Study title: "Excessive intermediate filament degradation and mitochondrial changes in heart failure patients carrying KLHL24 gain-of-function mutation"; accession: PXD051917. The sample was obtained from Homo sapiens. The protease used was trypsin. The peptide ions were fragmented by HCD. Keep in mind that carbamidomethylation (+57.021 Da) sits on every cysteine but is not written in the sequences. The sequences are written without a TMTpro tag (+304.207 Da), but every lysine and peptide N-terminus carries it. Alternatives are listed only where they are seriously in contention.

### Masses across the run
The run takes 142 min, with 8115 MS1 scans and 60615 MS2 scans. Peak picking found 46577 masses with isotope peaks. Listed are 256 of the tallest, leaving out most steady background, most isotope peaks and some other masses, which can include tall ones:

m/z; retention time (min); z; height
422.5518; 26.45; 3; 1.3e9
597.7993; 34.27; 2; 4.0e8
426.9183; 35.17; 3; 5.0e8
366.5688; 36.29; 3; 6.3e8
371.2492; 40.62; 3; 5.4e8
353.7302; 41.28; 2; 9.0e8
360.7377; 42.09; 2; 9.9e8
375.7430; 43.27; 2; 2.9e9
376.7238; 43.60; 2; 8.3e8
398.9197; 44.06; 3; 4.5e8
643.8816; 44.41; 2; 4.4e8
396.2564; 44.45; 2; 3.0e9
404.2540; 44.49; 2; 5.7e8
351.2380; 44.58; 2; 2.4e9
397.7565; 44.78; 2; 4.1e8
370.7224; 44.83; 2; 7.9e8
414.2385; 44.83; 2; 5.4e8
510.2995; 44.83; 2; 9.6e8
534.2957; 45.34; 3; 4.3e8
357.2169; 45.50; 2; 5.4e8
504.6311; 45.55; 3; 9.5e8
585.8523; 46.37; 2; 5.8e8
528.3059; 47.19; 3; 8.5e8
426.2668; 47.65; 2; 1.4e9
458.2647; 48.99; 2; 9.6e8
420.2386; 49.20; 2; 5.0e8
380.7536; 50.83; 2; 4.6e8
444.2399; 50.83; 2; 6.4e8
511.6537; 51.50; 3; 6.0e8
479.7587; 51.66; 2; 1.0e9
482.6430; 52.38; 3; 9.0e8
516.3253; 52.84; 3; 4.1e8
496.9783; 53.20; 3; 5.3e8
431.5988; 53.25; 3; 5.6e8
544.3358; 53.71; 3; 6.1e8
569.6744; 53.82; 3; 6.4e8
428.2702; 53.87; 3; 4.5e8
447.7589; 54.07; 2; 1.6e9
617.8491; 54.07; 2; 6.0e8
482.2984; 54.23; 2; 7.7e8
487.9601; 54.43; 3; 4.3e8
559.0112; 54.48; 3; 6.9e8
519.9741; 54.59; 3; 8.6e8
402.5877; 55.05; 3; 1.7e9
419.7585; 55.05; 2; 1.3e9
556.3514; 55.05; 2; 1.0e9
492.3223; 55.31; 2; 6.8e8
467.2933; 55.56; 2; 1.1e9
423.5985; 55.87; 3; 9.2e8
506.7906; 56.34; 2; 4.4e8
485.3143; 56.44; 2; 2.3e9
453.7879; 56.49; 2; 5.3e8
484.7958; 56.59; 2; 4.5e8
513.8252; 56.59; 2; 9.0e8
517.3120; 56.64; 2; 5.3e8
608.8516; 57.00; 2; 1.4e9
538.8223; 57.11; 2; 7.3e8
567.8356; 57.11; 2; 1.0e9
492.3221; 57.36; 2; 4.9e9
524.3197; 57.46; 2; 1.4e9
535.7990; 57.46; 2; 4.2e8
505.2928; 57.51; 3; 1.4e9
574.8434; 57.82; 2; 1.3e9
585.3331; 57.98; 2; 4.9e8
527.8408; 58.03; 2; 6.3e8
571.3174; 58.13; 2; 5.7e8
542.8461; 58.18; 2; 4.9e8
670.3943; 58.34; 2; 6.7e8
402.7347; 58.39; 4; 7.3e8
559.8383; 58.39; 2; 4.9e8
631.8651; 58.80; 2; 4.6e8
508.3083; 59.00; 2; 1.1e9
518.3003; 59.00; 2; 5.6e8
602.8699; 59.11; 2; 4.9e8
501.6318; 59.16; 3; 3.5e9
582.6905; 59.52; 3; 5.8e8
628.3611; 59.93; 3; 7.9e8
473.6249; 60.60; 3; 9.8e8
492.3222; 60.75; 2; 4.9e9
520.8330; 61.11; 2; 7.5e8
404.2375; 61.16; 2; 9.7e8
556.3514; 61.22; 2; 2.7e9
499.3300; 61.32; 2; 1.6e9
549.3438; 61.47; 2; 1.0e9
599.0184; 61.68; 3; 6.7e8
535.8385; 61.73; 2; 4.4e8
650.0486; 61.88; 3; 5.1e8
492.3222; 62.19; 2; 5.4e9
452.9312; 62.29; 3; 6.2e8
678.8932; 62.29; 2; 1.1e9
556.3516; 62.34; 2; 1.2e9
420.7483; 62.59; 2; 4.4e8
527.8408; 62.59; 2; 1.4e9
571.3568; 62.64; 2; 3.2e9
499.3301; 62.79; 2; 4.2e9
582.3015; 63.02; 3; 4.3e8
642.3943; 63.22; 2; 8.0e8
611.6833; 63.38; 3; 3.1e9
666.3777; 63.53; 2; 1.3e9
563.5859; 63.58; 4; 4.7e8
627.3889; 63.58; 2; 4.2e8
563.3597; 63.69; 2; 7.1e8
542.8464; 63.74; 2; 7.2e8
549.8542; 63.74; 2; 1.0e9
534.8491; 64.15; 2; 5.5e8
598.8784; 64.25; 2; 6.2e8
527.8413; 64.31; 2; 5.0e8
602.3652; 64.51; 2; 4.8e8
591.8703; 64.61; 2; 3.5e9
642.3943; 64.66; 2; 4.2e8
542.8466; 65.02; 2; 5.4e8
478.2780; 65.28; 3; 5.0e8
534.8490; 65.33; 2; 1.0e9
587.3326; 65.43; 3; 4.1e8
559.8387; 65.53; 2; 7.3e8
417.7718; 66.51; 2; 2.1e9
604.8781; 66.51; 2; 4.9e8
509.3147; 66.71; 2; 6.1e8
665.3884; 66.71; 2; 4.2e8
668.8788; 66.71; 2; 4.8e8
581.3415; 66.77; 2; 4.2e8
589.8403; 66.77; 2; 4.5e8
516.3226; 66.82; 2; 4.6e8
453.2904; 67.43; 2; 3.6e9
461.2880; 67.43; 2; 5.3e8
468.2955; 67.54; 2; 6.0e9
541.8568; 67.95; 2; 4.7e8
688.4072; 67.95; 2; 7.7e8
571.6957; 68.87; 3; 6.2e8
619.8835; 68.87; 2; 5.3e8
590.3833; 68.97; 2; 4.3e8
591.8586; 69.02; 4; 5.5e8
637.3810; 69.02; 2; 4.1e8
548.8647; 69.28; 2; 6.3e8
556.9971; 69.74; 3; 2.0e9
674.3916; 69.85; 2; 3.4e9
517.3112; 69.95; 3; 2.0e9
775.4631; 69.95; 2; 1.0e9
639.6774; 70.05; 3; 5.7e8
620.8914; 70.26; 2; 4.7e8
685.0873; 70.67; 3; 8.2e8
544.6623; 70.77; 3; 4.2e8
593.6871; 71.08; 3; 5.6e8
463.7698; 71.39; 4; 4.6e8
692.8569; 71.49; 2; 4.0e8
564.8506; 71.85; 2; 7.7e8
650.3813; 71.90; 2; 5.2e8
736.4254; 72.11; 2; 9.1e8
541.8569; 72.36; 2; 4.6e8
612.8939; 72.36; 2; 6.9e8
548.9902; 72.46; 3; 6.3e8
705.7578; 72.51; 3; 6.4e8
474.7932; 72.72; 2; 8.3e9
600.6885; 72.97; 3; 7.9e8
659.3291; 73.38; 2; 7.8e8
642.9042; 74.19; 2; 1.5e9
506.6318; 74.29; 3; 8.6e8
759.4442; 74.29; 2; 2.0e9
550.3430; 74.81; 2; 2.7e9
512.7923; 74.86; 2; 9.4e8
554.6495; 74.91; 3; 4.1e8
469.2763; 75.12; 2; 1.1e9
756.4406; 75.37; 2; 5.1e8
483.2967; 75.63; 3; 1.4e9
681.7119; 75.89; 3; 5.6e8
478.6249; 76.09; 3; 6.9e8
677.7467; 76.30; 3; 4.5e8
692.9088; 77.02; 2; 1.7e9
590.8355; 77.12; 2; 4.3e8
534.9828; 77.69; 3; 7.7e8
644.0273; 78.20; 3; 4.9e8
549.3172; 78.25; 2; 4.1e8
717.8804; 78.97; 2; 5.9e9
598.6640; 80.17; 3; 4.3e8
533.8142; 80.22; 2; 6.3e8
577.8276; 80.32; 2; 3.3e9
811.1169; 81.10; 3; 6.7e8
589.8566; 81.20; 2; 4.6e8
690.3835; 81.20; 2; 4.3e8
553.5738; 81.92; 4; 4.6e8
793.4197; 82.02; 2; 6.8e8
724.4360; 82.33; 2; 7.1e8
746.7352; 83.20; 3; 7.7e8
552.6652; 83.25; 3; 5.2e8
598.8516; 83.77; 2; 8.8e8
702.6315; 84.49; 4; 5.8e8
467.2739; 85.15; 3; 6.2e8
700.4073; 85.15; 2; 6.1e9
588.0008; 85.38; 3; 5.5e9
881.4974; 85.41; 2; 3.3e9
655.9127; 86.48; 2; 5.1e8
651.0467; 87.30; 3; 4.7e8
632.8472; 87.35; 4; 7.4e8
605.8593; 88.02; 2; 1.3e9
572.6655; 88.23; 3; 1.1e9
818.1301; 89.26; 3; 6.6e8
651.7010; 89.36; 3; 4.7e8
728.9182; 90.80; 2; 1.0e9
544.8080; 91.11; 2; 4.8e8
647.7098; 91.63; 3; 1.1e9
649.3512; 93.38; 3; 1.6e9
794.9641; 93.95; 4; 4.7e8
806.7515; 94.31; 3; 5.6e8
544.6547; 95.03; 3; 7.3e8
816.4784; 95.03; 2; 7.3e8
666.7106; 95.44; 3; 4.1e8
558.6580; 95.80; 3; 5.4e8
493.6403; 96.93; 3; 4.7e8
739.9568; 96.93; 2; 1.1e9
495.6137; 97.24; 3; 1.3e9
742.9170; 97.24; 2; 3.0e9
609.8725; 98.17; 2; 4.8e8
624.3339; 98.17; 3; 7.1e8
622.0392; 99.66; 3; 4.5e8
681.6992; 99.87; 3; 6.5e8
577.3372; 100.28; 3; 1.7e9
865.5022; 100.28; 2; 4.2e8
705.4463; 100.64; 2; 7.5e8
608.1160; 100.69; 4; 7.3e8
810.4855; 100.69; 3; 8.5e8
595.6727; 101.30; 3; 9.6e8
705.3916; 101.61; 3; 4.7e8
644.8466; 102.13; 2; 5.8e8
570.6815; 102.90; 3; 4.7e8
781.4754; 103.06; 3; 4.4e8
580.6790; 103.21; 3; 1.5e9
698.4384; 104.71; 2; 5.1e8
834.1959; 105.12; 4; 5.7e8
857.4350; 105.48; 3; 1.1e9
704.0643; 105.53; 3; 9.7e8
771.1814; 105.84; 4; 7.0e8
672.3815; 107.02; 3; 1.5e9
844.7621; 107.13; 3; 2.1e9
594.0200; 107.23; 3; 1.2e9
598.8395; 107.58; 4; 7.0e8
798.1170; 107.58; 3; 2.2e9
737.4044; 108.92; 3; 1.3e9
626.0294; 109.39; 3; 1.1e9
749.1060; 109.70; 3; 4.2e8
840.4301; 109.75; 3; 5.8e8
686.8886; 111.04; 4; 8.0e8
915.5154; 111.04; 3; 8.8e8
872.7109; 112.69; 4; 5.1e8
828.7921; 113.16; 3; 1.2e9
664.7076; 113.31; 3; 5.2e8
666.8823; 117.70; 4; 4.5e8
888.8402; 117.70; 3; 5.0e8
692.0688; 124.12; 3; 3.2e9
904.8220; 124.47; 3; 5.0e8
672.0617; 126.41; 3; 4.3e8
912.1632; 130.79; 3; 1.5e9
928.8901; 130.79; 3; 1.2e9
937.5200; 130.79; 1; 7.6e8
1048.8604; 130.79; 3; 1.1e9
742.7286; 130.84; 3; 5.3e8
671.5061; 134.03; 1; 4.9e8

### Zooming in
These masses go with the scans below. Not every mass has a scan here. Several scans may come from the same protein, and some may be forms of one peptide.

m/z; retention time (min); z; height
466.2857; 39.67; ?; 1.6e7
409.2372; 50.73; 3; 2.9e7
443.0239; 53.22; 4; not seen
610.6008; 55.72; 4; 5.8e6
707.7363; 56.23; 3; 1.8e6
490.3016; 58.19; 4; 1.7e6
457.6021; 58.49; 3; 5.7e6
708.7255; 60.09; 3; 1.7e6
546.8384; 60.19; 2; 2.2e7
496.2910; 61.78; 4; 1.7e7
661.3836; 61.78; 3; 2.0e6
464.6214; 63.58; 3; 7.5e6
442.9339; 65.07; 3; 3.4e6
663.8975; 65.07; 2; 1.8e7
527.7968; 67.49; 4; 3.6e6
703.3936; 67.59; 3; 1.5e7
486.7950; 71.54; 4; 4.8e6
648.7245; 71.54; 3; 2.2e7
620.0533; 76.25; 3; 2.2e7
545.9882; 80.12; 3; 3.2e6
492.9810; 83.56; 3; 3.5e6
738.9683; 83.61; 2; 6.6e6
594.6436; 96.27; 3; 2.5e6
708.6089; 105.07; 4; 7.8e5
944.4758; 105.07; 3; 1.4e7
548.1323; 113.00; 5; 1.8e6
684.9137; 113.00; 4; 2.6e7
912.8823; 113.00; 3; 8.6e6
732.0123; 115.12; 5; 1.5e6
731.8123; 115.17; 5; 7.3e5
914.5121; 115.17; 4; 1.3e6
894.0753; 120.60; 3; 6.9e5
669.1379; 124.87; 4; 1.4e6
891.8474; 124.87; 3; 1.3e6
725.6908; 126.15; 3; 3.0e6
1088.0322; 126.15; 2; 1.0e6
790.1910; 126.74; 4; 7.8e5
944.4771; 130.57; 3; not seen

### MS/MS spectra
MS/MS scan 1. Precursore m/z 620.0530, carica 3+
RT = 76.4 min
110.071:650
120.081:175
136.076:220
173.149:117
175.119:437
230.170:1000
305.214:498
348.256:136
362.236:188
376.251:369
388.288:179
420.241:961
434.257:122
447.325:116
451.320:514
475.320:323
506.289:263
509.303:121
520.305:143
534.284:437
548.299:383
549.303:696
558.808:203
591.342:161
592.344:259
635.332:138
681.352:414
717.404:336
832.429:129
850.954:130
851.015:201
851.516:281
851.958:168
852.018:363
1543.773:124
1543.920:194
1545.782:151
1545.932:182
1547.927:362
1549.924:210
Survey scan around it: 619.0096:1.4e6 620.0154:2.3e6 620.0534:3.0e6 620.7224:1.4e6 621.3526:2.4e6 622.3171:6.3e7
Annotated peaks: {"451.320": "y_1", "305.214": "cleaved tag", "376.251": "b_1", "475.320": "b_2", "348.256": "a_1", "447.325": "a_2"}
Sequences that fit:
* AVLEEKEK, probability 0.90
Source protein: Kinectin (KTN1, Q86UP2)

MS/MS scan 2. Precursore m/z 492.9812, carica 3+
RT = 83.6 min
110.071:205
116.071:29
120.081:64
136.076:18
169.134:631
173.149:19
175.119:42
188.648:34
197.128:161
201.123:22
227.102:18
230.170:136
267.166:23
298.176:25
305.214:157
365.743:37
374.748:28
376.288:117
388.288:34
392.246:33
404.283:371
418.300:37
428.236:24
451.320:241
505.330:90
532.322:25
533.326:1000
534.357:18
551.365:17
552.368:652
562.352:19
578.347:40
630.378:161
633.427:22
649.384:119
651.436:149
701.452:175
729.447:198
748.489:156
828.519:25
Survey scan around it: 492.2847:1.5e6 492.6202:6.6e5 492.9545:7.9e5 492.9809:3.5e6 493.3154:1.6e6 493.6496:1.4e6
Annotated peaks: {"533.326": "b_2", "552.368": "y_2", "169.134": "int. PV-CO", "404.283": "b_1", "451.320": "y_1", "729.447": "b_4", "701.452": "a_4", "197.128": "int. PV", "630.378": "b_3", "305.214": "cleaved tag", "748.489": "y_4", "651.436": "y_3", "376.288": "a_1", "505.330": "a_2", "365.743": "y_4-H2O 2+", "374.748": "y_4 2+", "298.176": "int. PVT", "201.123": "int. VT", "633.427": "y_3-H2O", "227.102": "int. EP", "534.357": "y_2-H2O"}
Sequences that fit:
* VEPVPVTK, probability 0.99
Source protein: Kinectin (KTN1, Q86UP2)

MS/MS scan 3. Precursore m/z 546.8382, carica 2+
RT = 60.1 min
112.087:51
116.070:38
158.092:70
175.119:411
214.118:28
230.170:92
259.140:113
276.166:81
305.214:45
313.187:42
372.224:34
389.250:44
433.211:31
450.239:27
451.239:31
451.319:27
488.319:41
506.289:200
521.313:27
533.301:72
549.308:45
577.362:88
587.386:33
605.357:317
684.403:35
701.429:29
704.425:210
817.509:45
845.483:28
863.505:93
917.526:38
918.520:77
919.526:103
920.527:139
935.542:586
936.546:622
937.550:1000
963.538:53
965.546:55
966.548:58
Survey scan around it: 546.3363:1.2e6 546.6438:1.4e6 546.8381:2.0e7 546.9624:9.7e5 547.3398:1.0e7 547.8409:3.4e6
Annotated peaks: {"175.119": "y_1", "605.357": "b_3", "704.425": "b_4", "506.289": "b_2", "259.140": "y_2-NH3", "577.362": "a_3", "276.166": "y_2", "158.092": "y_1-NH3", "112.087": "imm(R-NH3)", "305.214": "cleaved tag", "817.509": "b_5", "389.250": "y_3", "313.187": "int. NVV", "488.319": "y_4", "684.403": "y_6-NH3", "372.224": "y_3-NH3", "587.386": "y_5", "701.429": "y_6"}
Sequences that fit:
* SNVVITR, probability 0.99
Source protein: Kinectin (KTN1, Q86UP2)

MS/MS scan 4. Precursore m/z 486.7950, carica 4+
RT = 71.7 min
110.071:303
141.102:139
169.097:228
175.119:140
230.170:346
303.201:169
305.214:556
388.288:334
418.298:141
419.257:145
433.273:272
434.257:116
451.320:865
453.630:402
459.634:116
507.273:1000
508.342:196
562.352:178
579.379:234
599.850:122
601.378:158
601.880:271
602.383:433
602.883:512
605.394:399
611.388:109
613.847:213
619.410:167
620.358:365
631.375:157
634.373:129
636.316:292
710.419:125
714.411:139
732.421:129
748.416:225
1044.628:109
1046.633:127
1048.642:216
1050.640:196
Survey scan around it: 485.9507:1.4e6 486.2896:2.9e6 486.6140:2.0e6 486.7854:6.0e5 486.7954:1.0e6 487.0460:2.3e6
Annotated peaks: {"451.320": "y_1", "305.214": "cleaved tag", "605.394": "y_3", "636.316": "b_3", "613.847": "b_6 2+", "508.342": "y_2", "303.201": "y_3 2+", "619.410": "y_6 2+", "434.257": "b_1"}
Sequences that fit:
* ESDASKIPGK, probability 0.99
Source protein: Kinectin (KTN1, Q86UP2)

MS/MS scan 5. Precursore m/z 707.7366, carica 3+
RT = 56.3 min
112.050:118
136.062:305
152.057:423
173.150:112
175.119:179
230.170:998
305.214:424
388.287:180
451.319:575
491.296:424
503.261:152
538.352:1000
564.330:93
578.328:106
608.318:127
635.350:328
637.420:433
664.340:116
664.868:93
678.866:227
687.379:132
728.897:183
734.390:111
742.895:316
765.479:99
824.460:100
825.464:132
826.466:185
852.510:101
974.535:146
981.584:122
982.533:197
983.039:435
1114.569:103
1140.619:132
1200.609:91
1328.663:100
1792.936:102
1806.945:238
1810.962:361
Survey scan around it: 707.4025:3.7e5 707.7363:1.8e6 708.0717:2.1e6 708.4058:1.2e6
Annotated peaks: {"538.352": "y_2", "451.319": "y_1", "637.420": "y_3", "305.214": "cleaved tag", "491.296": "b_3 2+", "635.350": "b_6 2+", "742.895": "b_8 2+", "678.866": "b_7 2+", "1140.619": "y_8", "981.584": "b_3", "578.328": "b_5 2+", "852.510": "y_5", "765.479": "y_4"}
Sequences that fit:
* KEDSSNSQVSK, probability 0.99
Source protein: EF-hand calcium-binding domain-containing protein 14 (EFCAB14, O75071)

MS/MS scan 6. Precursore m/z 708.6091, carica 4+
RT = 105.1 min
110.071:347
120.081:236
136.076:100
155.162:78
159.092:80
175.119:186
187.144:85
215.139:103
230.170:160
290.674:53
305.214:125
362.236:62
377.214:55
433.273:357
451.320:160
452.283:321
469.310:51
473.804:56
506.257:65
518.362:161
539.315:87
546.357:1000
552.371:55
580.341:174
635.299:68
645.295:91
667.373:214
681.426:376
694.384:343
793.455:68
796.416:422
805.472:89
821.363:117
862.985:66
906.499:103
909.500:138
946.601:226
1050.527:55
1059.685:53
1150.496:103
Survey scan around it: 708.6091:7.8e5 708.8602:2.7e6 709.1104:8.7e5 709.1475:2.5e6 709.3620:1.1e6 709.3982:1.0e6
Annotated peaks: {"694.384": "b_3", "452.283": "b_1", "120.081": "imm(F)", "175.119": "y_1", "580.341": "b_2", "305.214": "cleaved tag", "821.363": "y_7", "1150.496": "y_10", "635.299": "y_5", "793.455": "b_4", "506.257": "y_4", "377.214": "y_3"}
Sequences that fit:
* FQNVNSVTIFVQSNQGEEETTR, probability 0.90
Source protein: Thioredoxin-like protein 1 (TXNL1, O43396)

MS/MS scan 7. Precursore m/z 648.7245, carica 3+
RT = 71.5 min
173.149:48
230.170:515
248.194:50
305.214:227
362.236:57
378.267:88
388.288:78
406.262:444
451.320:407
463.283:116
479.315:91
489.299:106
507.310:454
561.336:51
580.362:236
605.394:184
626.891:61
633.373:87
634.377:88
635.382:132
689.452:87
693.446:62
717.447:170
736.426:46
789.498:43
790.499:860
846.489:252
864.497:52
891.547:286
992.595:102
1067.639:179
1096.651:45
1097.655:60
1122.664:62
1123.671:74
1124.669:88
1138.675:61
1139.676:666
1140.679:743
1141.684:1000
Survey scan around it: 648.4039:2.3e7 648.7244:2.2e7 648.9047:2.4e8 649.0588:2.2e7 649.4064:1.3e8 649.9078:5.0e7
Annotated peaks: {"406.262": "a_1", "451.320": "y_1", "305.214": "cleaved tag", "605.394": "y_3"}
Sequences that fit:
* ESDASKIPGK, probability 0.60
* GCKVTLPEK, probability 0.15
* none of these, probability 0.25
More than one sequence is compatible with the scan.
Source protein: Kinectin (KTN1, Q86UP2), if the peptide is right

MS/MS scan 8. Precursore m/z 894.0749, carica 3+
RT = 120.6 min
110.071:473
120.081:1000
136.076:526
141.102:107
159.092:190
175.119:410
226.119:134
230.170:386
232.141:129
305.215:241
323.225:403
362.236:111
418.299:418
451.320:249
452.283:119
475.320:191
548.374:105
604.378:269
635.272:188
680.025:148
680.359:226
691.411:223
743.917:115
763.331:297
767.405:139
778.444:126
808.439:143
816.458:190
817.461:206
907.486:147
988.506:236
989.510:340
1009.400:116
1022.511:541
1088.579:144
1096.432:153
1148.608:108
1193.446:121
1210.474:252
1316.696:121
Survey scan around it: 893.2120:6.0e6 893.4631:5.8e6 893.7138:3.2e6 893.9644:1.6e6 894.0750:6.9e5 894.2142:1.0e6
Annotated peaks: {"120.081": "imm(F)", "1022.511": "b_6", "418.299": "b_1", "175.119": "y_1", "763.331": "y_7", "604.378": "b_2", "1210.474": "y_11", "305.215": "cleaved tag", "691.411": "b_3", "159.092": "imm(W)", "635.272": "y_5", "1096.432": "y_10", "907.486": "b_5", "232.141": "y_2", "778.444": "b_4", "1193.446": "y_11-NH3", "1009.400": "y_9"}
Sequences that fit:
* LWSSEDFSTLNSDMGAGCWGR, probability 0.99
Source protein: Galactocerebrosidase (GALC, P54803)

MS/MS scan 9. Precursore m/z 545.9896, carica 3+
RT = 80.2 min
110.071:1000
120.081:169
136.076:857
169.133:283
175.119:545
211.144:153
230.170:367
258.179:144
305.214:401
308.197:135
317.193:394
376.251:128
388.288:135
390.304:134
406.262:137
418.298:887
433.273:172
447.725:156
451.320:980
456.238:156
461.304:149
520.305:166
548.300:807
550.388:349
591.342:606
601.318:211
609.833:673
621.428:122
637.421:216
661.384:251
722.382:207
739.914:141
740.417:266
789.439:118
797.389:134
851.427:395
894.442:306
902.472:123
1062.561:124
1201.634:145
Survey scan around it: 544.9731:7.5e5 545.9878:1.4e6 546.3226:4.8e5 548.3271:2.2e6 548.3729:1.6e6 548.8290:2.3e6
Annotated peaks: {"418.298": "b_1", "609.833": "y_11 2+", "175.119": "y_1", "305.214": "cleaved tag", "317.193": "y_3", "894.442": "y_8-NH3", "601.318": "y_11-NH3 2+", "447.725": "y_8-NH3 2+", "456.238": "y_8 2+", "1201.634": "y_11-NH3", "308.197": "int. PPL", "390.304": "a_1", "797.389": "y_7-NH3"}
Sequences that fit:
* LPPLPPREDAAR, probability 0.90
Source protein: Protein CREG1 (CREG1, O75629)

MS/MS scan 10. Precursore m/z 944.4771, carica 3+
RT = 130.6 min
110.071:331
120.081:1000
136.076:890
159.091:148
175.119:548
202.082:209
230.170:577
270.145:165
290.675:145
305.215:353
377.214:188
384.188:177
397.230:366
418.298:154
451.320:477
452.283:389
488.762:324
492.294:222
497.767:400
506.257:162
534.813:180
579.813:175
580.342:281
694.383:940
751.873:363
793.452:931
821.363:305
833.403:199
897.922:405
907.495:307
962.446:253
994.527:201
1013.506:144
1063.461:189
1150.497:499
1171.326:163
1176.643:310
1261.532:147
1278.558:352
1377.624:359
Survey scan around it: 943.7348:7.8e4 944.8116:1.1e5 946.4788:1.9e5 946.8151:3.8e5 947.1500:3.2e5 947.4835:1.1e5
The same neutral mass as scan 6, in a different charge state, but 25 min later. Recurring here: that scan's b_2, b_3, b_4, y_1, y_3, y_4, y_7 and y_10.
Annotated peaks: {"120.081": "imm(F)", "694.383": "b_3", "793.452": "b_4", "175.119": "y_1", "1150.497": "y_10", "452.283": "b_1", "1377.624": "y_12", "305.215": "cleaved tag", "1278.558": "y_11", "1176.643": "b_8-H2O", "907.495": "b_5", "821.363": "y_7", "580.342": "b_2", "202.082": "int. NS", "994.527": "b_6", "1063.461": "y_9", "377.214": "y_3", "506.257": "y_4", "1261.532": "y_11-NH3"}
Sequences that fit:
* FQNVNSVTIFVQSNQGEEETTR, probability 0.99
Source protein: Thioredoxin-like protein 1 (TXNL1, O43396)

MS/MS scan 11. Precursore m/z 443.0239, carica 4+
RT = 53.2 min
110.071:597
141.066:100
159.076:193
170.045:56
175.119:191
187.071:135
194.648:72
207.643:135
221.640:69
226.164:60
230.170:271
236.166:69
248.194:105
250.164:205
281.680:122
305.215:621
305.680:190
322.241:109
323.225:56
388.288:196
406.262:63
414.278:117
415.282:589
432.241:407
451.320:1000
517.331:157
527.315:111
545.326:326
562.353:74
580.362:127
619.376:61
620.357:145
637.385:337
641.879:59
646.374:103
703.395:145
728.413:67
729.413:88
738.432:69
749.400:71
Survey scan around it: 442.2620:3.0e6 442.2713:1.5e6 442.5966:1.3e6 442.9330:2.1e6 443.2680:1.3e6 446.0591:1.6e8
Annotated peaks: {"451.320": "y_1", "305.215": "cleaved tag", "637.385": "y_3", "620.357": "b_3", "703.395": "b_4-H2O", "580.362": "y_2", "281.680": "y_2-H2O 2+", "562.353": "y_2-H2O", "406.262": "b_1", "619.376": "y_3-H2O", "226.164": "y_1 2+"}
Sequences that fit:
* TVDTLLALGEK via the M+1 peak, probability 0.75
* none of these, probability 0.25

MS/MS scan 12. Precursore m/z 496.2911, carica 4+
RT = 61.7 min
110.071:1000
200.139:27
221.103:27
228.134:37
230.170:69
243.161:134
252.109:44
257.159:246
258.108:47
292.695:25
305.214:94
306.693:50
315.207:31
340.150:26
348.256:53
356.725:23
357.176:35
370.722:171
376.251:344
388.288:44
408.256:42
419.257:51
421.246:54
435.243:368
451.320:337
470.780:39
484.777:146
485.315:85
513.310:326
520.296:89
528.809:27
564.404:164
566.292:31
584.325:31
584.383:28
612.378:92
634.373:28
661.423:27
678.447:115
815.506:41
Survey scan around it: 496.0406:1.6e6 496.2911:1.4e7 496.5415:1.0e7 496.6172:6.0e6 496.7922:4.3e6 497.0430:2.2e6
Annotated peaks: {"110.071": "imm(H)", "435.243": "b_5 2+", "376.251": "b_1", "451.320": "y_1", "513.310": "b_2", "257.159": "b_2 2+", "370.722": "b_4 2+", "564.404": "y_2", "484.777": "b_6 2+", "678.447": "y_3", "305.214": "cleaved tag", "612.378": "b_3", "520.296": "b_7 2+", "485.315": "a_2", "348.256": "a_1", "306.693": "b_3 2+", "258.108": "int. QE", "252.109": "int. HN", "408.256": "y_4 2+", "815.506": "y_4", "228.134": "int. VQ", "357.176": "int. VQE", "584.325": "b_8 2+", "584.383": "a_3", "200.139": "int. VQ-CO", "661.423": "y_3-NH3"}
Sequences that fit:
* AHVQEVAQHNLK, probability 0.99
Source protein: Kinectin (KTN1, Q86UP2)

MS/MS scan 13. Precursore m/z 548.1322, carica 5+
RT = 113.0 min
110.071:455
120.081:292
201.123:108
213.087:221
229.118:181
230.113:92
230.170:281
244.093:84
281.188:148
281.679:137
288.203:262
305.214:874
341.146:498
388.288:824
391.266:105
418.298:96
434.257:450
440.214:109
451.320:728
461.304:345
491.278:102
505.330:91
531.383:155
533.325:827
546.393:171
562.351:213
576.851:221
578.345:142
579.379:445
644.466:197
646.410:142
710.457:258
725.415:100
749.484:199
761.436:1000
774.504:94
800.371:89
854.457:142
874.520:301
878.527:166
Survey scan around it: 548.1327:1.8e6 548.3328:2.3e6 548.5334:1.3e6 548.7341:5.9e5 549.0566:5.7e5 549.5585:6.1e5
Annotated peaks: {"761.436": "b_4", "305.214": "cleaved tag", "533.325": "b_2", "451.320": "y_1", "341.146": "int. PDQ", "434.257": "b_1", "579.379": "y_2", "874.520": "b_5", "710.457": "b_7 2+", "213.087": "int. PD", "562.351": "y_2-NH3", "749.484": "y_4", "229.118": "int. ID", "546.393": "int. LK", "878.527": "y_5", "646.410": "b_3", "281.679": "y_2-NH3 2+", "440.214": "int. PDQV", "201.123": "int. ID-CO", "774.504": "int. DLLK", "505.330": "a_2", "244.093": "int. DQ"}
Sequences that fit:
* EVIDLLKPDQVEGIQK, probability 0.99
Source protein: Kinectin (KTN1, Q86UP2)

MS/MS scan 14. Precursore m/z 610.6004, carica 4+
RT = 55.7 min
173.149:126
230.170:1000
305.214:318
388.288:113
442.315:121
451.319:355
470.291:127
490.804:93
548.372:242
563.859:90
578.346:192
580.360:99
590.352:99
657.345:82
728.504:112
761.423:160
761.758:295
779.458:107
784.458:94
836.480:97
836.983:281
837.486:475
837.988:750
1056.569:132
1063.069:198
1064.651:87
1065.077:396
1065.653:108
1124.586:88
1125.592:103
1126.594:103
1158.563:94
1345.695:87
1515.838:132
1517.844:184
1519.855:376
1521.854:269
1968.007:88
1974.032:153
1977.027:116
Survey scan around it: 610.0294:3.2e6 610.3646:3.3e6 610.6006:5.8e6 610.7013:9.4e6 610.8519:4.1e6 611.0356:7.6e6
Annotated peaks: {"451.319": "y_1", "305.214": "cleaved tag", "470.291": "b_3 2+", "442.315": "y_2 2+", "563.859": "y_4 2+", "657.345": "b_7 2+"}
Sequences that fit:
* SKN[Deamidated]GSDDQDKK, probability 0.65
* none of these, probability 0.35
Source protein: Kinectin (KTN1, Q86UP2), if the peptide is right

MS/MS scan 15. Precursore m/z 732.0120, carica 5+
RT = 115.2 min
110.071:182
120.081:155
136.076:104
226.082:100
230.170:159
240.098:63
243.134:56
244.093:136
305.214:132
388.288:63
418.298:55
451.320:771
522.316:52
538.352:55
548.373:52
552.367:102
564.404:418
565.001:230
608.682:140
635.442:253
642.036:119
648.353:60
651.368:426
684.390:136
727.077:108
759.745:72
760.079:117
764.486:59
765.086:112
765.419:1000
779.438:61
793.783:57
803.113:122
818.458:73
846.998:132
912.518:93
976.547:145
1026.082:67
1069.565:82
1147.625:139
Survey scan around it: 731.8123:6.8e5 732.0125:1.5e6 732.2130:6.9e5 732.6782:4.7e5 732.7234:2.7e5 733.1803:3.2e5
Annotated peaks: {"765.419": "b_14 3+", "451.320": "y_1", "651.368": "b_11 3+", "564.404": "y_2", "635.442": "y_3", "565.001": "b_9 3+", "976.547": "b_11 2+", "608.682": "b_10 3+", "1147.625": "b_14 2+", "244.093": "int. QD", "684.390": "b_12 3+", "305.214": "cleaved tag", "846.998": "b_9 2+", "803.113": "b_15 3+", "727.077": "b_13 3+", "912.518": "b_10 2+", "1026.082": "b_12 2+", "764.486": "y_4", "243.134": "int. LE", "522.316": "b_8 3+"}
Sequences that fit:
* RVNKEESLQMQVQDILEQNEALK via the M+1 peak, probability 0.98
Source protein: Kinectin (KTN1, Q86UP2)

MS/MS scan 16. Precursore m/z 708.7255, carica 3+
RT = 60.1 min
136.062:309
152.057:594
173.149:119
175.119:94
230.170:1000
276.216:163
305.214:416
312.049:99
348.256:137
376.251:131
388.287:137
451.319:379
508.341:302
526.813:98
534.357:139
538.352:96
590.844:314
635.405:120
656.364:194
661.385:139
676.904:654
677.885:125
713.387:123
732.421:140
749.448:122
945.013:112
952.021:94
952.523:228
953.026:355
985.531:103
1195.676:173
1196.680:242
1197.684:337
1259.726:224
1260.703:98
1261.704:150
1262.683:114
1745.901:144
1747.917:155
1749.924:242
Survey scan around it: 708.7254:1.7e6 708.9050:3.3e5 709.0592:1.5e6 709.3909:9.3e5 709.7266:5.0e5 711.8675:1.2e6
Annotated peaks: {"305.214": "cleaved tag", "451.319": "y_1", "590.844": "b_5 2+", "656.364": "b_6 2+", "1745.901": "y_9-NH3", "534.357": "y_2-CH4SO", "713.387": "b_7 2+", "749.448": "y_4-CH4SO", "635.405": "y_3-CH4SO", "526.813": "b_4 2+"}
Sequences that fit:
* GKEEQMNTM[Oxidation]K, probability 0.90
Source protein: Kinectin (KTN1, Q86UP2)

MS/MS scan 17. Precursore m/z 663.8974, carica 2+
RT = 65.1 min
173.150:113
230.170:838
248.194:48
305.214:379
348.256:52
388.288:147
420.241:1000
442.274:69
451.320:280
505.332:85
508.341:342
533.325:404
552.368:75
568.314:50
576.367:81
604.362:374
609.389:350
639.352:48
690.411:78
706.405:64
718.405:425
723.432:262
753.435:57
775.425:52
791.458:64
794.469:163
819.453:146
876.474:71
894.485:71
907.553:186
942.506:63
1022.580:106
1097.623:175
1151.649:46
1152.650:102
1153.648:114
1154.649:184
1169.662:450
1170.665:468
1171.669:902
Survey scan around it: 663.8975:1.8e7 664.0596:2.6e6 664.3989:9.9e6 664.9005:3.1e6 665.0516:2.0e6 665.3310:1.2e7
Annotated peaks: {"420.241": "b_1", "718.405": "b_4", "533.325": "b_2", "305.214": "cleaved tag", "604.362": "b_3", "609.389": "y_3", "508.341": "y_2", "451.320": "y_1", "723.432": "y_4", "907.553": "y_6", "794.469": "y_5", "819.453": "b_5", "505.332": "a_2", "576.367": "a_3", "690.411": "a_4", "876.474": "b_6", "706.405": "y_4-NH3", "791.458": "a_5"}
Sequences that fit:
* DLANTGK, probability 0.99
Source protein: Kinectin (KTN1, Q86UP2)

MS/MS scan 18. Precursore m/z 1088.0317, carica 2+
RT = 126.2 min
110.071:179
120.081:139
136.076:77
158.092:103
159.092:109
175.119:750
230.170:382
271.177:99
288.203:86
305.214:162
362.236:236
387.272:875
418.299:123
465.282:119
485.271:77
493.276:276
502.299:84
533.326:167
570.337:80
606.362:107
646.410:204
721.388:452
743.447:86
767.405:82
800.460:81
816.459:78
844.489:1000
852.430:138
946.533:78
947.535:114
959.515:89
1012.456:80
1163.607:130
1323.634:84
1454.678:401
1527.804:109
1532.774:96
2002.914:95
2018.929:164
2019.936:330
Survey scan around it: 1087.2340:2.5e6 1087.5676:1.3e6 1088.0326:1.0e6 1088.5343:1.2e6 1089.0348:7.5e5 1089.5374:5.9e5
Annotated peaks: {"844.489": "y_8", "387.272": "y_3", "175.119": "y_1", "721.388": "b_4", "1454.678": "y_13", "493.276": "b_2", "362.236": "b_1", "305.214": "cleaved tag", "120.081": "imm(F)", "852.430": "b_5", "1163.607": "y_11", "465.282": "a_2", "606.362": "b_3", "158.092": "y_1-NH3", "271.177": "y_2-NH3", "959.515": "y_9", "743.447": "y_7", "288.203": "y_2", "1323.634": "y_12", "502.299": "y_4", "1012.456": "b_6", "485.271": "y_4-NH3"}
Sequences that fit:
* GMLDMCGFDTGALDVIR, probability 0.99
Source protein: RNA-binding protein RO60 (RO60, P10155)

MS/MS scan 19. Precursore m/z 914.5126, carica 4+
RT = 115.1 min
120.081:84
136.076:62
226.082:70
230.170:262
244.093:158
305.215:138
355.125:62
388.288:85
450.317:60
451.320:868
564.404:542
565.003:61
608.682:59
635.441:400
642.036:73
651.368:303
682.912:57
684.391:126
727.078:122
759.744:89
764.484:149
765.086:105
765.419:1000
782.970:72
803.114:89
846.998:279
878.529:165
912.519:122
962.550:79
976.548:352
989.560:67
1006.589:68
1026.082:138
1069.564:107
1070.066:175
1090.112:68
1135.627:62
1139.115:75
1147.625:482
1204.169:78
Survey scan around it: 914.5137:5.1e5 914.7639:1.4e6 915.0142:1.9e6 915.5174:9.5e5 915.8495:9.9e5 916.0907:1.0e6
Annotated peaks: {"765.419": "b_14 3+", "451.320": "y_1", "564.404": "y_2", "1147.625": "b_14 2+", "635.441": "y_3", "976.548": "b_11 2+", "651.368": "b_11 3+", "846.998": "b_9 2+", "878.529": "y_5", "244.093": "int. QD", "764.484": "y_4", "305.215": "cleaved tag", "1026.082": "b_12 2+", "684.391": "b_12 3+", "912.519": "b_10 2+", "727.078": "b_13 3+", "803.114": "b_15 3+", "1204.169": "b_15 2+", "1139.115": "b_14-NH3 2+", "782.970": "b_8 2+", "1090.112": "b_13 2+", "1006.589": "y_6", "989.560": "y_6-NH3", "1135.627": "y_7", "565.003": "b_9 3+", "608.682": "b_10 3+", "682.912": "b_6 2+"}
Sequences that fit:
* RVNKEESLQMQVQDILEQNEALK, probability 0.99
Source protein: Kinectin (KTN1, Q86UP2)

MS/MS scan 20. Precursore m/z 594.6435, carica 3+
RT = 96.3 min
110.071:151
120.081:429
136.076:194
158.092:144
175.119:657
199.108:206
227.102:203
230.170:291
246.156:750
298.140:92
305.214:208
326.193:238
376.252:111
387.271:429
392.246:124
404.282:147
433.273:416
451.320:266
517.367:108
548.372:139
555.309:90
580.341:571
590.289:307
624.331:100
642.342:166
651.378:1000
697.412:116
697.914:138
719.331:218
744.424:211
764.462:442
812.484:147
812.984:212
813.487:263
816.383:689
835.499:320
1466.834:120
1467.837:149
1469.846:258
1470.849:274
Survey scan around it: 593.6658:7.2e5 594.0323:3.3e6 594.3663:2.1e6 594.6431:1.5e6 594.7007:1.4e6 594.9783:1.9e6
Annotated peaks: {"651.378": "b_3", "246.156": "y_2", "816.383": "y_8", "175.119": "y_1", "580.341": "b_2", "764.462": "b_4", "120.081": "imm(F)", "433.273": "b_1", "835.499": "b_5", "590.289": "y_6", "719.331": "y_7", "305.214": "cleaved tag", "199.108": "int. PE-CO", "227.102": "int. PE", "158.092": "y_1-NH3", "298.140": "int. PEA"}
Sequences that fit:
* QFALAMPEATGDAR, probability 0.99
Source protein: Probable cysteine--tRNA ligase, mitochondrial (CARS2, Q9HA77)

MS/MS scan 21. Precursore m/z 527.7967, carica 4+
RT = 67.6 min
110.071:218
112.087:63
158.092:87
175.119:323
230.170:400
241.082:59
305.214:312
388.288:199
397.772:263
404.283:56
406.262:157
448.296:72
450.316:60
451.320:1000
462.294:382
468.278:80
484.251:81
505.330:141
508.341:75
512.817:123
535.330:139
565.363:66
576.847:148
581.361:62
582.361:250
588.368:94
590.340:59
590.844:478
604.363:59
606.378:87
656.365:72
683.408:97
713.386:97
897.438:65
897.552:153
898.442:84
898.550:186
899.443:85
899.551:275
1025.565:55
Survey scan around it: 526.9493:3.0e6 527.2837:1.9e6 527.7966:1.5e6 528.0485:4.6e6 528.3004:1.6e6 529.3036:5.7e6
Relative to scan 16, the neutral mass is about 16.00 Da lighter. Shared peaks include scan 16's b_5 2+, b_6 2+, b_7 2+ and y_1.
Annotated peaks: {"451.320": "y_1", "590.844": "b_5 2+", "462.294": "b_3 2+", "305.214": "cleaved tag", "397.772": "b_2 2+", "582.361": "y_2", "683.408": "y_3", "713.386": "b_7 2+", "656.365": "b_6 2+"}
Sequences that fit:
* GKEEQMNTMK, probability 0.99
Source protein: Kinectin (KTN1, Q86UP2)

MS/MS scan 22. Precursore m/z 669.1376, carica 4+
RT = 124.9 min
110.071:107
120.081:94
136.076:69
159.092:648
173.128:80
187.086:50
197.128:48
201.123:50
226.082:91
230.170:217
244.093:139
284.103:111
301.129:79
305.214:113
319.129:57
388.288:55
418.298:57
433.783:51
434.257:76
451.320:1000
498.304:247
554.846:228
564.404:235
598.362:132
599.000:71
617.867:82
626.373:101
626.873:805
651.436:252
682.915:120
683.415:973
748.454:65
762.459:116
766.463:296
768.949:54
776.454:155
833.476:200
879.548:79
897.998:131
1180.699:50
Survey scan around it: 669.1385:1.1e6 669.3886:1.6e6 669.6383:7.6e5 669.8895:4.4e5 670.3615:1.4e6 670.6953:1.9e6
Annotated peaks: {"451.320": "y_1", "683.415": "b_7 2+", "626.873": "b_6 2+", "159.092": "imm(W)", "766.463": "y_4", "651.436": "y_3", "498.304": "b_3 2+", "564.404": "y_2", "554.846": "b_4 2+", "833.476": "b_9 2+", "776.454": "b_8 2+", "244.093": "int. NE", "598.362": "b_5 2+", "897.998": "b_10 2+", "305.214": "cleaved tag", "226.082": "int. NE-H2O", "617.867": "b_6-H2O 2+", "173.128": "int. IS-CO", "301.129": "int. WN", "879.548": "y_5", "434.257": "b_1", "748.454": "y_4-H2O", "433.783": "b_2 2+", "201.123": "int. IS"}
Sequences that fit:
* EKEISGLWNELDSLK, probability 0.99
Source protein: Kinectin (KTN1, Q86UP2)

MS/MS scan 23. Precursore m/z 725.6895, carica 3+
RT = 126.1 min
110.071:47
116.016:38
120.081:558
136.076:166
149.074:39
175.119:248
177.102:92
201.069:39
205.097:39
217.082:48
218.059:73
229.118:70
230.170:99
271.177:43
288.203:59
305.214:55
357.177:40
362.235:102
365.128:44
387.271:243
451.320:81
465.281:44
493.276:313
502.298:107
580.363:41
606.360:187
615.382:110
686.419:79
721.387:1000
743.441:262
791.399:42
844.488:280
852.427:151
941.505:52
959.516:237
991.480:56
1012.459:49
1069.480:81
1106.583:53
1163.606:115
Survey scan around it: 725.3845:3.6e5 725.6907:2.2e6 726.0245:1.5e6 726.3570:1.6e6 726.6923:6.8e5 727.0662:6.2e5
Same neutral mass as scan 18, at another charge and at about the same time. The peaks in common include scan 18's y_1, y_2, y_3, y_4, y_7, y_8, y_9 and y_11.
Annotated peaks: {"721.387": "b_4", "120.081": "imm(F)", "493.276": "b_2", "844.488": "y_8", "743.441": "y_7", "175.119": "y_1", "387.271": "y_3", "959.516": "y_9", "606.360": "b_3", "852.427": "b_5", "1163.606": "y_11", "615.382": "y_5", "502.298": "y_4", "362.235": "b_1", "177.102": "int. GF-CO", "1069.480": "b_7", "686.419": "y_6", "218.059": "int. CG", "229.118": "int. LD", "288.203": "y_2", "305.214": "cleaved tag", "1106.583": "y_10", "941.505": "y_9-H2O", "1012.459": "b_6", "217.082": "int. DT", "465.281": "a_2", "365.128": "int. CGF", "271.177": "y_2-NH3", "357.177": "int. GALD", "205.097": "int. GF"}
Sequences that fit:
* GMLDMCGFDTGALDVIR, probability 0.99
Source protein: RNA-binding protein RO60 (RO60, P10155)

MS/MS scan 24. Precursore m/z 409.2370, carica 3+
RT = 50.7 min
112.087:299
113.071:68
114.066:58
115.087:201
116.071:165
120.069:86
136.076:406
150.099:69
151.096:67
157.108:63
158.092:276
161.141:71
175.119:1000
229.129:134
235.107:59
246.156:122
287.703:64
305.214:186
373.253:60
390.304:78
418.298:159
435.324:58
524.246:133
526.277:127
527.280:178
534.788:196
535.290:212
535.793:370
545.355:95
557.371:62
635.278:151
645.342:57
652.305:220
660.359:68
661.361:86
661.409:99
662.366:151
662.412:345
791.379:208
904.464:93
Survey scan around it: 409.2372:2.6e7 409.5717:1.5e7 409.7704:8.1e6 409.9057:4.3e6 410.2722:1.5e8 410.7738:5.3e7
Annotated peaks: {"175.119": "y_1", "136.076": "imm(Y)", "112.087": "imm(R-NH3)", "158.092": "y_1-NH3", "652.305": "y_5", "791.379": "y_6-NH3", "305.214": "cleaved tag", "418.298": "b_1", "635.278": "y_5-NH3", "229.129": "y_2-NH3", "524.246": "y_4", "246.156": "y_2", "390.304": "a_1", "287.703": "b_2 2+", "157.108": "y_1-H2O", "557.371": "b_2-NH3", "235.107": "int. YA"}
Sequences that fit:
* LRQDYAR, probability 0.99
Source protein: Kinectin (KTN1, Q86UP2)

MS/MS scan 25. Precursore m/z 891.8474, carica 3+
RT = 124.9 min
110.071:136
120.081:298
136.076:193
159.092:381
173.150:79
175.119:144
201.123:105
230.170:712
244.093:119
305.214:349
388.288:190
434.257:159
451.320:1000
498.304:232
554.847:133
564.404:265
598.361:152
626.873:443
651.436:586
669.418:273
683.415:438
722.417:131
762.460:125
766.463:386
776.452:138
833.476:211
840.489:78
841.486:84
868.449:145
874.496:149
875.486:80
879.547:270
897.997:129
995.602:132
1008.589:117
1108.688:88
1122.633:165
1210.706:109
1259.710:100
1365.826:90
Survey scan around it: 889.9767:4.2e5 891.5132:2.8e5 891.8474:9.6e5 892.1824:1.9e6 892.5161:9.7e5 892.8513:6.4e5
The same neutral mass as scan 22, at another charge and at about the same time. The peaks in common include scan 22's b_8 2+, b_9 2+, b_10 2+, y_1, y_2, y_3, y_4 and y_5.
Annotated peaks: {"451.320": "y_1", "651.436": "y_3", "626.873": "b_6 2+", "683.415": "b_7 2+", "766.463": "y_4", "159.092": "imm(W)", "305.214": "cleaved tag", "879.547": "y_5", "564.404": "y_2", "498.304": "b_3 2+", "833.476": "b_9 2+", "1122.633": "y_7", "434.257": "b_1", "598.361": "b_5 2+", "776.452": "b_8 2+", "554.847": "b_4 2+", "995.602": "b_3", "897.997": "b_10 2+", "244.093": "int. NE", "1008.589": "y_6", "201.123": "int. IS", "1365.826": "b_7", "1108.688": "b_4"}
Sequences that fit:
* EKEISGLWNELDSLK, probability 0.99
Source protein: Kinectin (KTN1, Q86UP2)

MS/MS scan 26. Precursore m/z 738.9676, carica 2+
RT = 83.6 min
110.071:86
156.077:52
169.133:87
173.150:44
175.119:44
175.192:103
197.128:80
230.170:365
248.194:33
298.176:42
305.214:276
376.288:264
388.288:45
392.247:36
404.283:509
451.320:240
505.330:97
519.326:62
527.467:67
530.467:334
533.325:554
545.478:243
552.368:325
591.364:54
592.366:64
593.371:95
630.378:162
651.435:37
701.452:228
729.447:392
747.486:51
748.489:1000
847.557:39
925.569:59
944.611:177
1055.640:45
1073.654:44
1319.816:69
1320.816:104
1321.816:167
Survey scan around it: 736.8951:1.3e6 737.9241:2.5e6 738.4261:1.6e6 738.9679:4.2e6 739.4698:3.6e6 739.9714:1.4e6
Same neutral mass as scan 2, at another charge and at about the same time. Recurring here: scan 2's b_1, b_2, b_3, b_4, y_1, y_2, y_3 and y_4.
Annotated peaks: {"748.489": "y_4", "533.325": "b_2", "404.283": "b_1", "729.447": "b_4", "552.368": "y_2", "305.214": "cleaved tag", "376.288": "a_1", "451.320": "y_1", "701.452": "a_4", "944.611": "y_6", "630.378": "b_3", "505.330": "a_2", "169.133": "int. PV-CO", "197.128": "int. PV", "925.569": "b_6", "1055.640": "y_7-H2O", "1073.654": "y_7", "298.176": "int. PVT", "847.557": "y_5", "651.435": "y_3"}
Sequences that fit:
* VEPVPVTK, probability 0.99
Source protein: Kinectin (KTN1, Q86UP2)

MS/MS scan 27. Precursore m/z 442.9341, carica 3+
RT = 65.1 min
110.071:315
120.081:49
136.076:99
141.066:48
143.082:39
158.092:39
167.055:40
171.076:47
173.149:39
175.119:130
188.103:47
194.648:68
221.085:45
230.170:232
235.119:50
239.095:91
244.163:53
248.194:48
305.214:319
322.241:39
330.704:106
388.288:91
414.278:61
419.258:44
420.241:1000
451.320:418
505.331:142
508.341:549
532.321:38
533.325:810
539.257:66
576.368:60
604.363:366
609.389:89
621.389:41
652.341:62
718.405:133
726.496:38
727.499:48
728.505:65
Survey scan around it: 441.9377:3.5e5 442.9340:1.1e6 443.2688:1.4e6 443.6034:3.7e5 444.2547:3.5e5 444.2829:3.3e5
Same neutral mass as scan 17, at another charge and at about the same time. Shared peaks include scan 17's b_1, b_2, b_3, b_4, y_1, y_2 and y_3.
Annotated peaks: {"420.241": "b_1", "533.325": "b_2", "508.341": "y_2", "451.320": "y_1", "604.363": "b_3", "305.214": "cleaved tag", "505.331": "a_2", "718.405": "b_4", "609.389": "y_3", "576.368": "a_3"}
Sequences that fit:
* DLANTGK, probability 0.99
Source protein: Kinectin (KTN1, Q86UP2)

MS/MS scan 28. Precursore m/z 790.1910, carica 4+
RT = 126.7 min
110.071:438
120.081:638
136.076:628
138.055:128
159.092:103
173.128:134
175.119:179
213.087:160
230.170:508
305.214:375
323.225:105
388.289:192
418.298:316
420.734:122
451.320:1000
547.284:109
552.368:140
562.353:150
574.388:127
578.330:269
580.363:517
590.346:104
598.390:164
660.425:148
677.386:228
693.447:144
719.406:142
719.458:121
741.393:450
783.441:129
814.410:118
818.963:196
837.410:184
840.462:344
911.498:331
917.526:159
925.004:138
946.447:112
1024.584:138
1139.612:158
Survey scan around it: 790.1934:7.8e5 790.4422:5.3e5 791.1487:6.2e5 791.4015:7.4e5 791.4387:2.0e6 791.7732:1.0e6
Annotated peaks: {"451.320": "y_1", "120.081": "imm(F)", "110.071": "imm(H)", "305.214": "cleaved tag", "418.298": "b_1", "598.390": "y_2", "917.526": "b_5", "660.425": "b_3"}
Sequences that fit:
* LLEEQLQHEISNKMEEFK, probability 0.90
Source protein: Kinectin (KTN1, Q86UP2)

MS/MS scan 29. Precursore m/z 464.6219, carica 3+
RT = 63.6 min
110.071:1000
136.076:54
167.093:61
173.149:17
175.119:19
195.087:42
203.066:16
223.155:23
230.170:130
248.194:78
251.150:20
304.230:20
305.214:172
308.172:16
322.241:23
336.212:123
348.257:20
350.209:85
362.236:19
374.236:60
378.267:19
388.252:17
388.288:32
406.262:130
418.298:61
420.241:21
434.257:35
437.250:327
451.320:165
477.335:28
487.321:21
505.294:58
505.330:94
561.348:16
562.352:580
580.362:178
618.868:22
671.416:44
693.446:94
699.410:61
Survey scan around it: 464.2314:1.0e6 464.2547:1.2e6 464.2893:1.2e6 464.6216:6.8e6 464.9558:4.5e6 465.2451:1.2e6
Annotated peaks: {"110.071": "imm(H)", "562.352": "b_3", "580.362": "y_2", "305.214": "cleaved tag", "451.320": "y_1", "406.262": "b_1", "505.330": "b_2", "693.446": "y_3", "350.209": "b_4 2+", "699.410": "b_4", "167.093": "int. GH-CO", "671.416": "a_4", "195.087": "int. GH", "477.335": "a_2", "223.155": "int. HL-CO", "487.321": "b_2-H2O", "251.150": "int. HL", "378.267": "a_1", "308.172": "int. GHL"}
Sequences that fit:
* TVGHLEK, probability 0.99
Source protein: Galactocerebrosidase (GALC, P54803)

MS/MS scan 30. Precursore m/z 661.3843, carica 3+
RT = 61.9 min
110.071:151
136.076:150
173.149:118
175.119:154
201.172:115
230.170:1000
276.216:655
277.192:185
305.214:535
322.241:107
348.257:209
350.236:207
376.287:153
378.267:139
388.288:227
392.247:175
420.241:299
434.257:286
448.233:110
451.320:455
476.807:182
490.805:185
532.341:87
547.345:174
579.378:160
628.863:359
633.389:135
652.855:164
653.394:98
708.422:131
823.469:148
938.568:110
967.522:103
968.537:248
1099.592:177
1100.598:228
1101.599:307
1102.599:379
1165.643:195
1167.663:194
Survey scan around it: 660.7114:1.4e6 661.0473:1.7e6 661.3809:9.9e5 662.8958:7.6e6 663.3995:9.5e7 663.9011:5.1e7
Annotated peaks: {"305.214": "cleaved tag", "451.320": "y_1", "968.537": "b_6", "348.257": "a_1", "1167.663": "b_8", "652.855": "b_9 2+", "110.071": "imm(H)"}
Sequences that fit:
* AHVQEVAQHNLK, probability 0.90
Source protein: Kinectin (KTN1, Q86UP2)

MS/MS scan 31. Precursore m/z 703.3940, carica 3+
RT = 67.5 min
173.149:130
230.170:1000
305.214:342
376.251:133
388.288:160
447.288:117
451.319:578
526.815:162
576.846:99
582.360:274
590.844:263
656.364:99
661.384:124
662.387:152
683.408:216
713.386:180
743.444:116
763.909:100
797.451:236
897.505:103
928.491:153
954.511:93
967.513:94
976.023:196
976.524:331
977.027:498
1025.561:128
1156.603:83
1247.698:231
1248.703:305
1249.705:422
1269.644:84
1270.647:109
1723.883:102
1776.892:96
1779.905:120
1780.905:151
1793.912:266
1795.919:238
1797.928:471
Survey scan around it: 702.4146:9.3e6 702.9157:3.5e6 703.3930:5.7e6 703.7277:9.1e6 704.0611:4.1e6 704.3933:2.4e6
The same neutral mass as scan 21, in a different charge state and at about the same time. The peaks in common include scan 21's b_5 2+, b_6 2+, b_7 2+, y_1, y_2 and y_3.
Annotated peaks: {"451.319": "y_1", "305.214": "cleaved tag", "582.360": "y_2", "590.844": "b_5 2+", "797.451": "y_4", "683.408": "y_3", "713.386": "b_7 2+", "526.815": "b_4 2+", "928.491": "y_5", "763.909": "b_8 2+", "656.364": "b_6 2+"}
Sequences that fit:
* GKEEQMNTMK, probability 0.99
Source protein: Kinectin (KTN1, Q86UP2)

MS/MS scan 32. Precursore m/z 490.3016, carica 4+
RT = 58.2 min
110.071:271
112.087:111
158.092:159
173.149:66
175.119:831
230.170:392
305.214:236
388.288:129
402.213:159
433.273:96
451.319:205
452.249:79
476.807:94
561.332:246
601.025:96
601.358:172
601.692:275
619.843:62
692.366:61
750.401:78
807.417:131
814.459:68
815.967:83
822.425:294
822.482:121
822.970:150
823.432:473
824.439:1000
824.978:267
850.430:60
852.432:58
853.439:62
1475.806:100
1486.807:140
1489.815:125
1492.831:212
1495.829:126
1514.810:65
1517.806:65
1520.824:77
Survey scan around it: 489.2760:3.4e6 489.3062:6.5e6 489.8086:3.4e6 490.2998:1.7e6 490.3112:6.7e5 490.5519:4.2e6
Annotated peaks: {"175.119": "y_1", "305.214": "cleaved tag", "158.092": "y_1-NH3", "112.087": "imm(R-NH3)", "619.843": "b_5 2+"}
Sequences that fit:
* EKENELKR, probability 0.70
* none of these, probability 0.30
Source protein: Kinectin (KTN1, Q86UP2), if the peptide is right

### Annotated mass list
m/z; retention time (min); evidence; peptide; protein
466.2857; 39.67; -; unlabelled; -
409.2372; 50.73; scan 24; LRQDYAR; KTN1
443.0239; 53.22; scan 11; TVDTLLALGEK via the M+1 peak (uncertain); -
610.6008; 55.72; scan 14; SKN[Deamidated]GSDDQDKK (uncertain); KTN1, if the peptide is right
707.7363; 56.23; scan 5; KEDSSNSQVSK; EFCAB14
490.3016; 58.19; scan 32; EKENELKR (uncertain); KTN1, if the peptide is right
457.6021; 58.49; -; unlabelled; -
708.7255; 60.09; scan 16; GKEEQMNTM[Oxidation]K; KTN1
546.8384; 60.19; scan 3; SNVVITR; KTN1
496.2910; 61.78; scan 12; AHVQEVAQHNLK; KTN1
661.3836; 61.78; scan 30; AHVQEVAQHNLK; KTN1
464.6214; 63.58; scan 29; TVGHLEK; GALC
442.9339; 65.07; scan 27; DLANTGK; KTN1
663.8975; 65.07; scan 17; DLANTGK; KTN1
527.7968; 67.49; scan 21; GKEEQMNTMK; KTN1
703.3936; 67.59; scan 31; GKEEQMNTMK; KTN1
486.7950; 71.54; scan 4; ESDASKIPGK; KTN1
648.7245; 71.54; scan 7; ESDASKIPGK (uncertain); KTN1, if the peptide is right
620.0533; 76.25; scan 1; AVLEEKEK; KTN1
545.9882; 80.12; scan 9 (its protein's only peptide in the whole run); LPPLPPREDAAR; CREG1 (rests on one peptide)
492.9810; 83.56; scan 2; VEPVPVTK; KTN1
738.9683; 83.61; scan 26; VEPVPVTK; KTN1
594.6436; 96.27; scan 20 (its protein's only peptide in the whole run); QFALAMPEATGDAR; CARS2 (rests on one peptide)
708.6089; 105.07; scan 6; FQNVNSVTIFVQSNQGEEETTR; TXNL1
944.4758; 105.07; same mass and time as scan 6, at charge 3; FQNVNSVTIFVQSNQGEEETTR; TXNL1
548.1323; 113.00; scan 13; EVIDLLKPDQVEGIQK; KTN1
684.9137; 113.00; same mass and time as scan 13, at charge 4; EVIDLLKPDQVEGIQK; KTN1
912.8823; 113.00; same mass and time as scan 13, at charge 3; EVIDLLKPDQVEGIQK; KTN1
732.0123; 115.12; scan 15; RVNKEESLQMQVQDILEQNEALK via the M+1 peak; KTN1
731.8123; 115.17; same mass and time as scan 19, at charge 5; RVNKEESLQMQVQDILEQNEALK; KTN1
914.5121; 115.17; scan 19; RVNKEESLQMQVQDILEQNEALK; KTN1
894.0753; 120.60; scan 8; LWSSEDFSTLNSDMGAGCWGR; GALC
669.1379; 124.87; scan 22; EKEISGLWNELDSLK; KTN1
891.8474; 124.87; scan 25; EKEISGLWNELDSLK; KTN1
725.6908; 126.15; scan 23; GMLDMCGFDTGALDVIR; RO60
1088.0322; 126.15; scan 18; GMLDMCGFDTGALDVIR; RO60
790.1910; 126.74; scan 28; LLEEQLQHEISNKMEEFK; KTN1
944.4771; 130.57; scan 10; FQNVNSVTIFVQSNQGEEETTR; TXNL1

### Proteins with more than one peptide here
- Scans 1, 2, 3, 4, 12, 13, 15, 16, 17, 19, 21, 22, 24, 25, 26, 27, 28, 30 and 31: 12 peptides of Kinectin (KTN1, Q86UP2). These scans cover residues 132-141, 143-150, 250-265, 369-375, 451-457, 560-582, 684-701, 871-895, 909-920 and 1005-1019 of its 1357 residues. Scans 7, 14 and 32 may belong here too.
- Scans 8 and 29: 2 peptides of Galactocerebrosidase (GALC, P54803). These scans cover residues 270-290 and 360-366 of its 685 residues.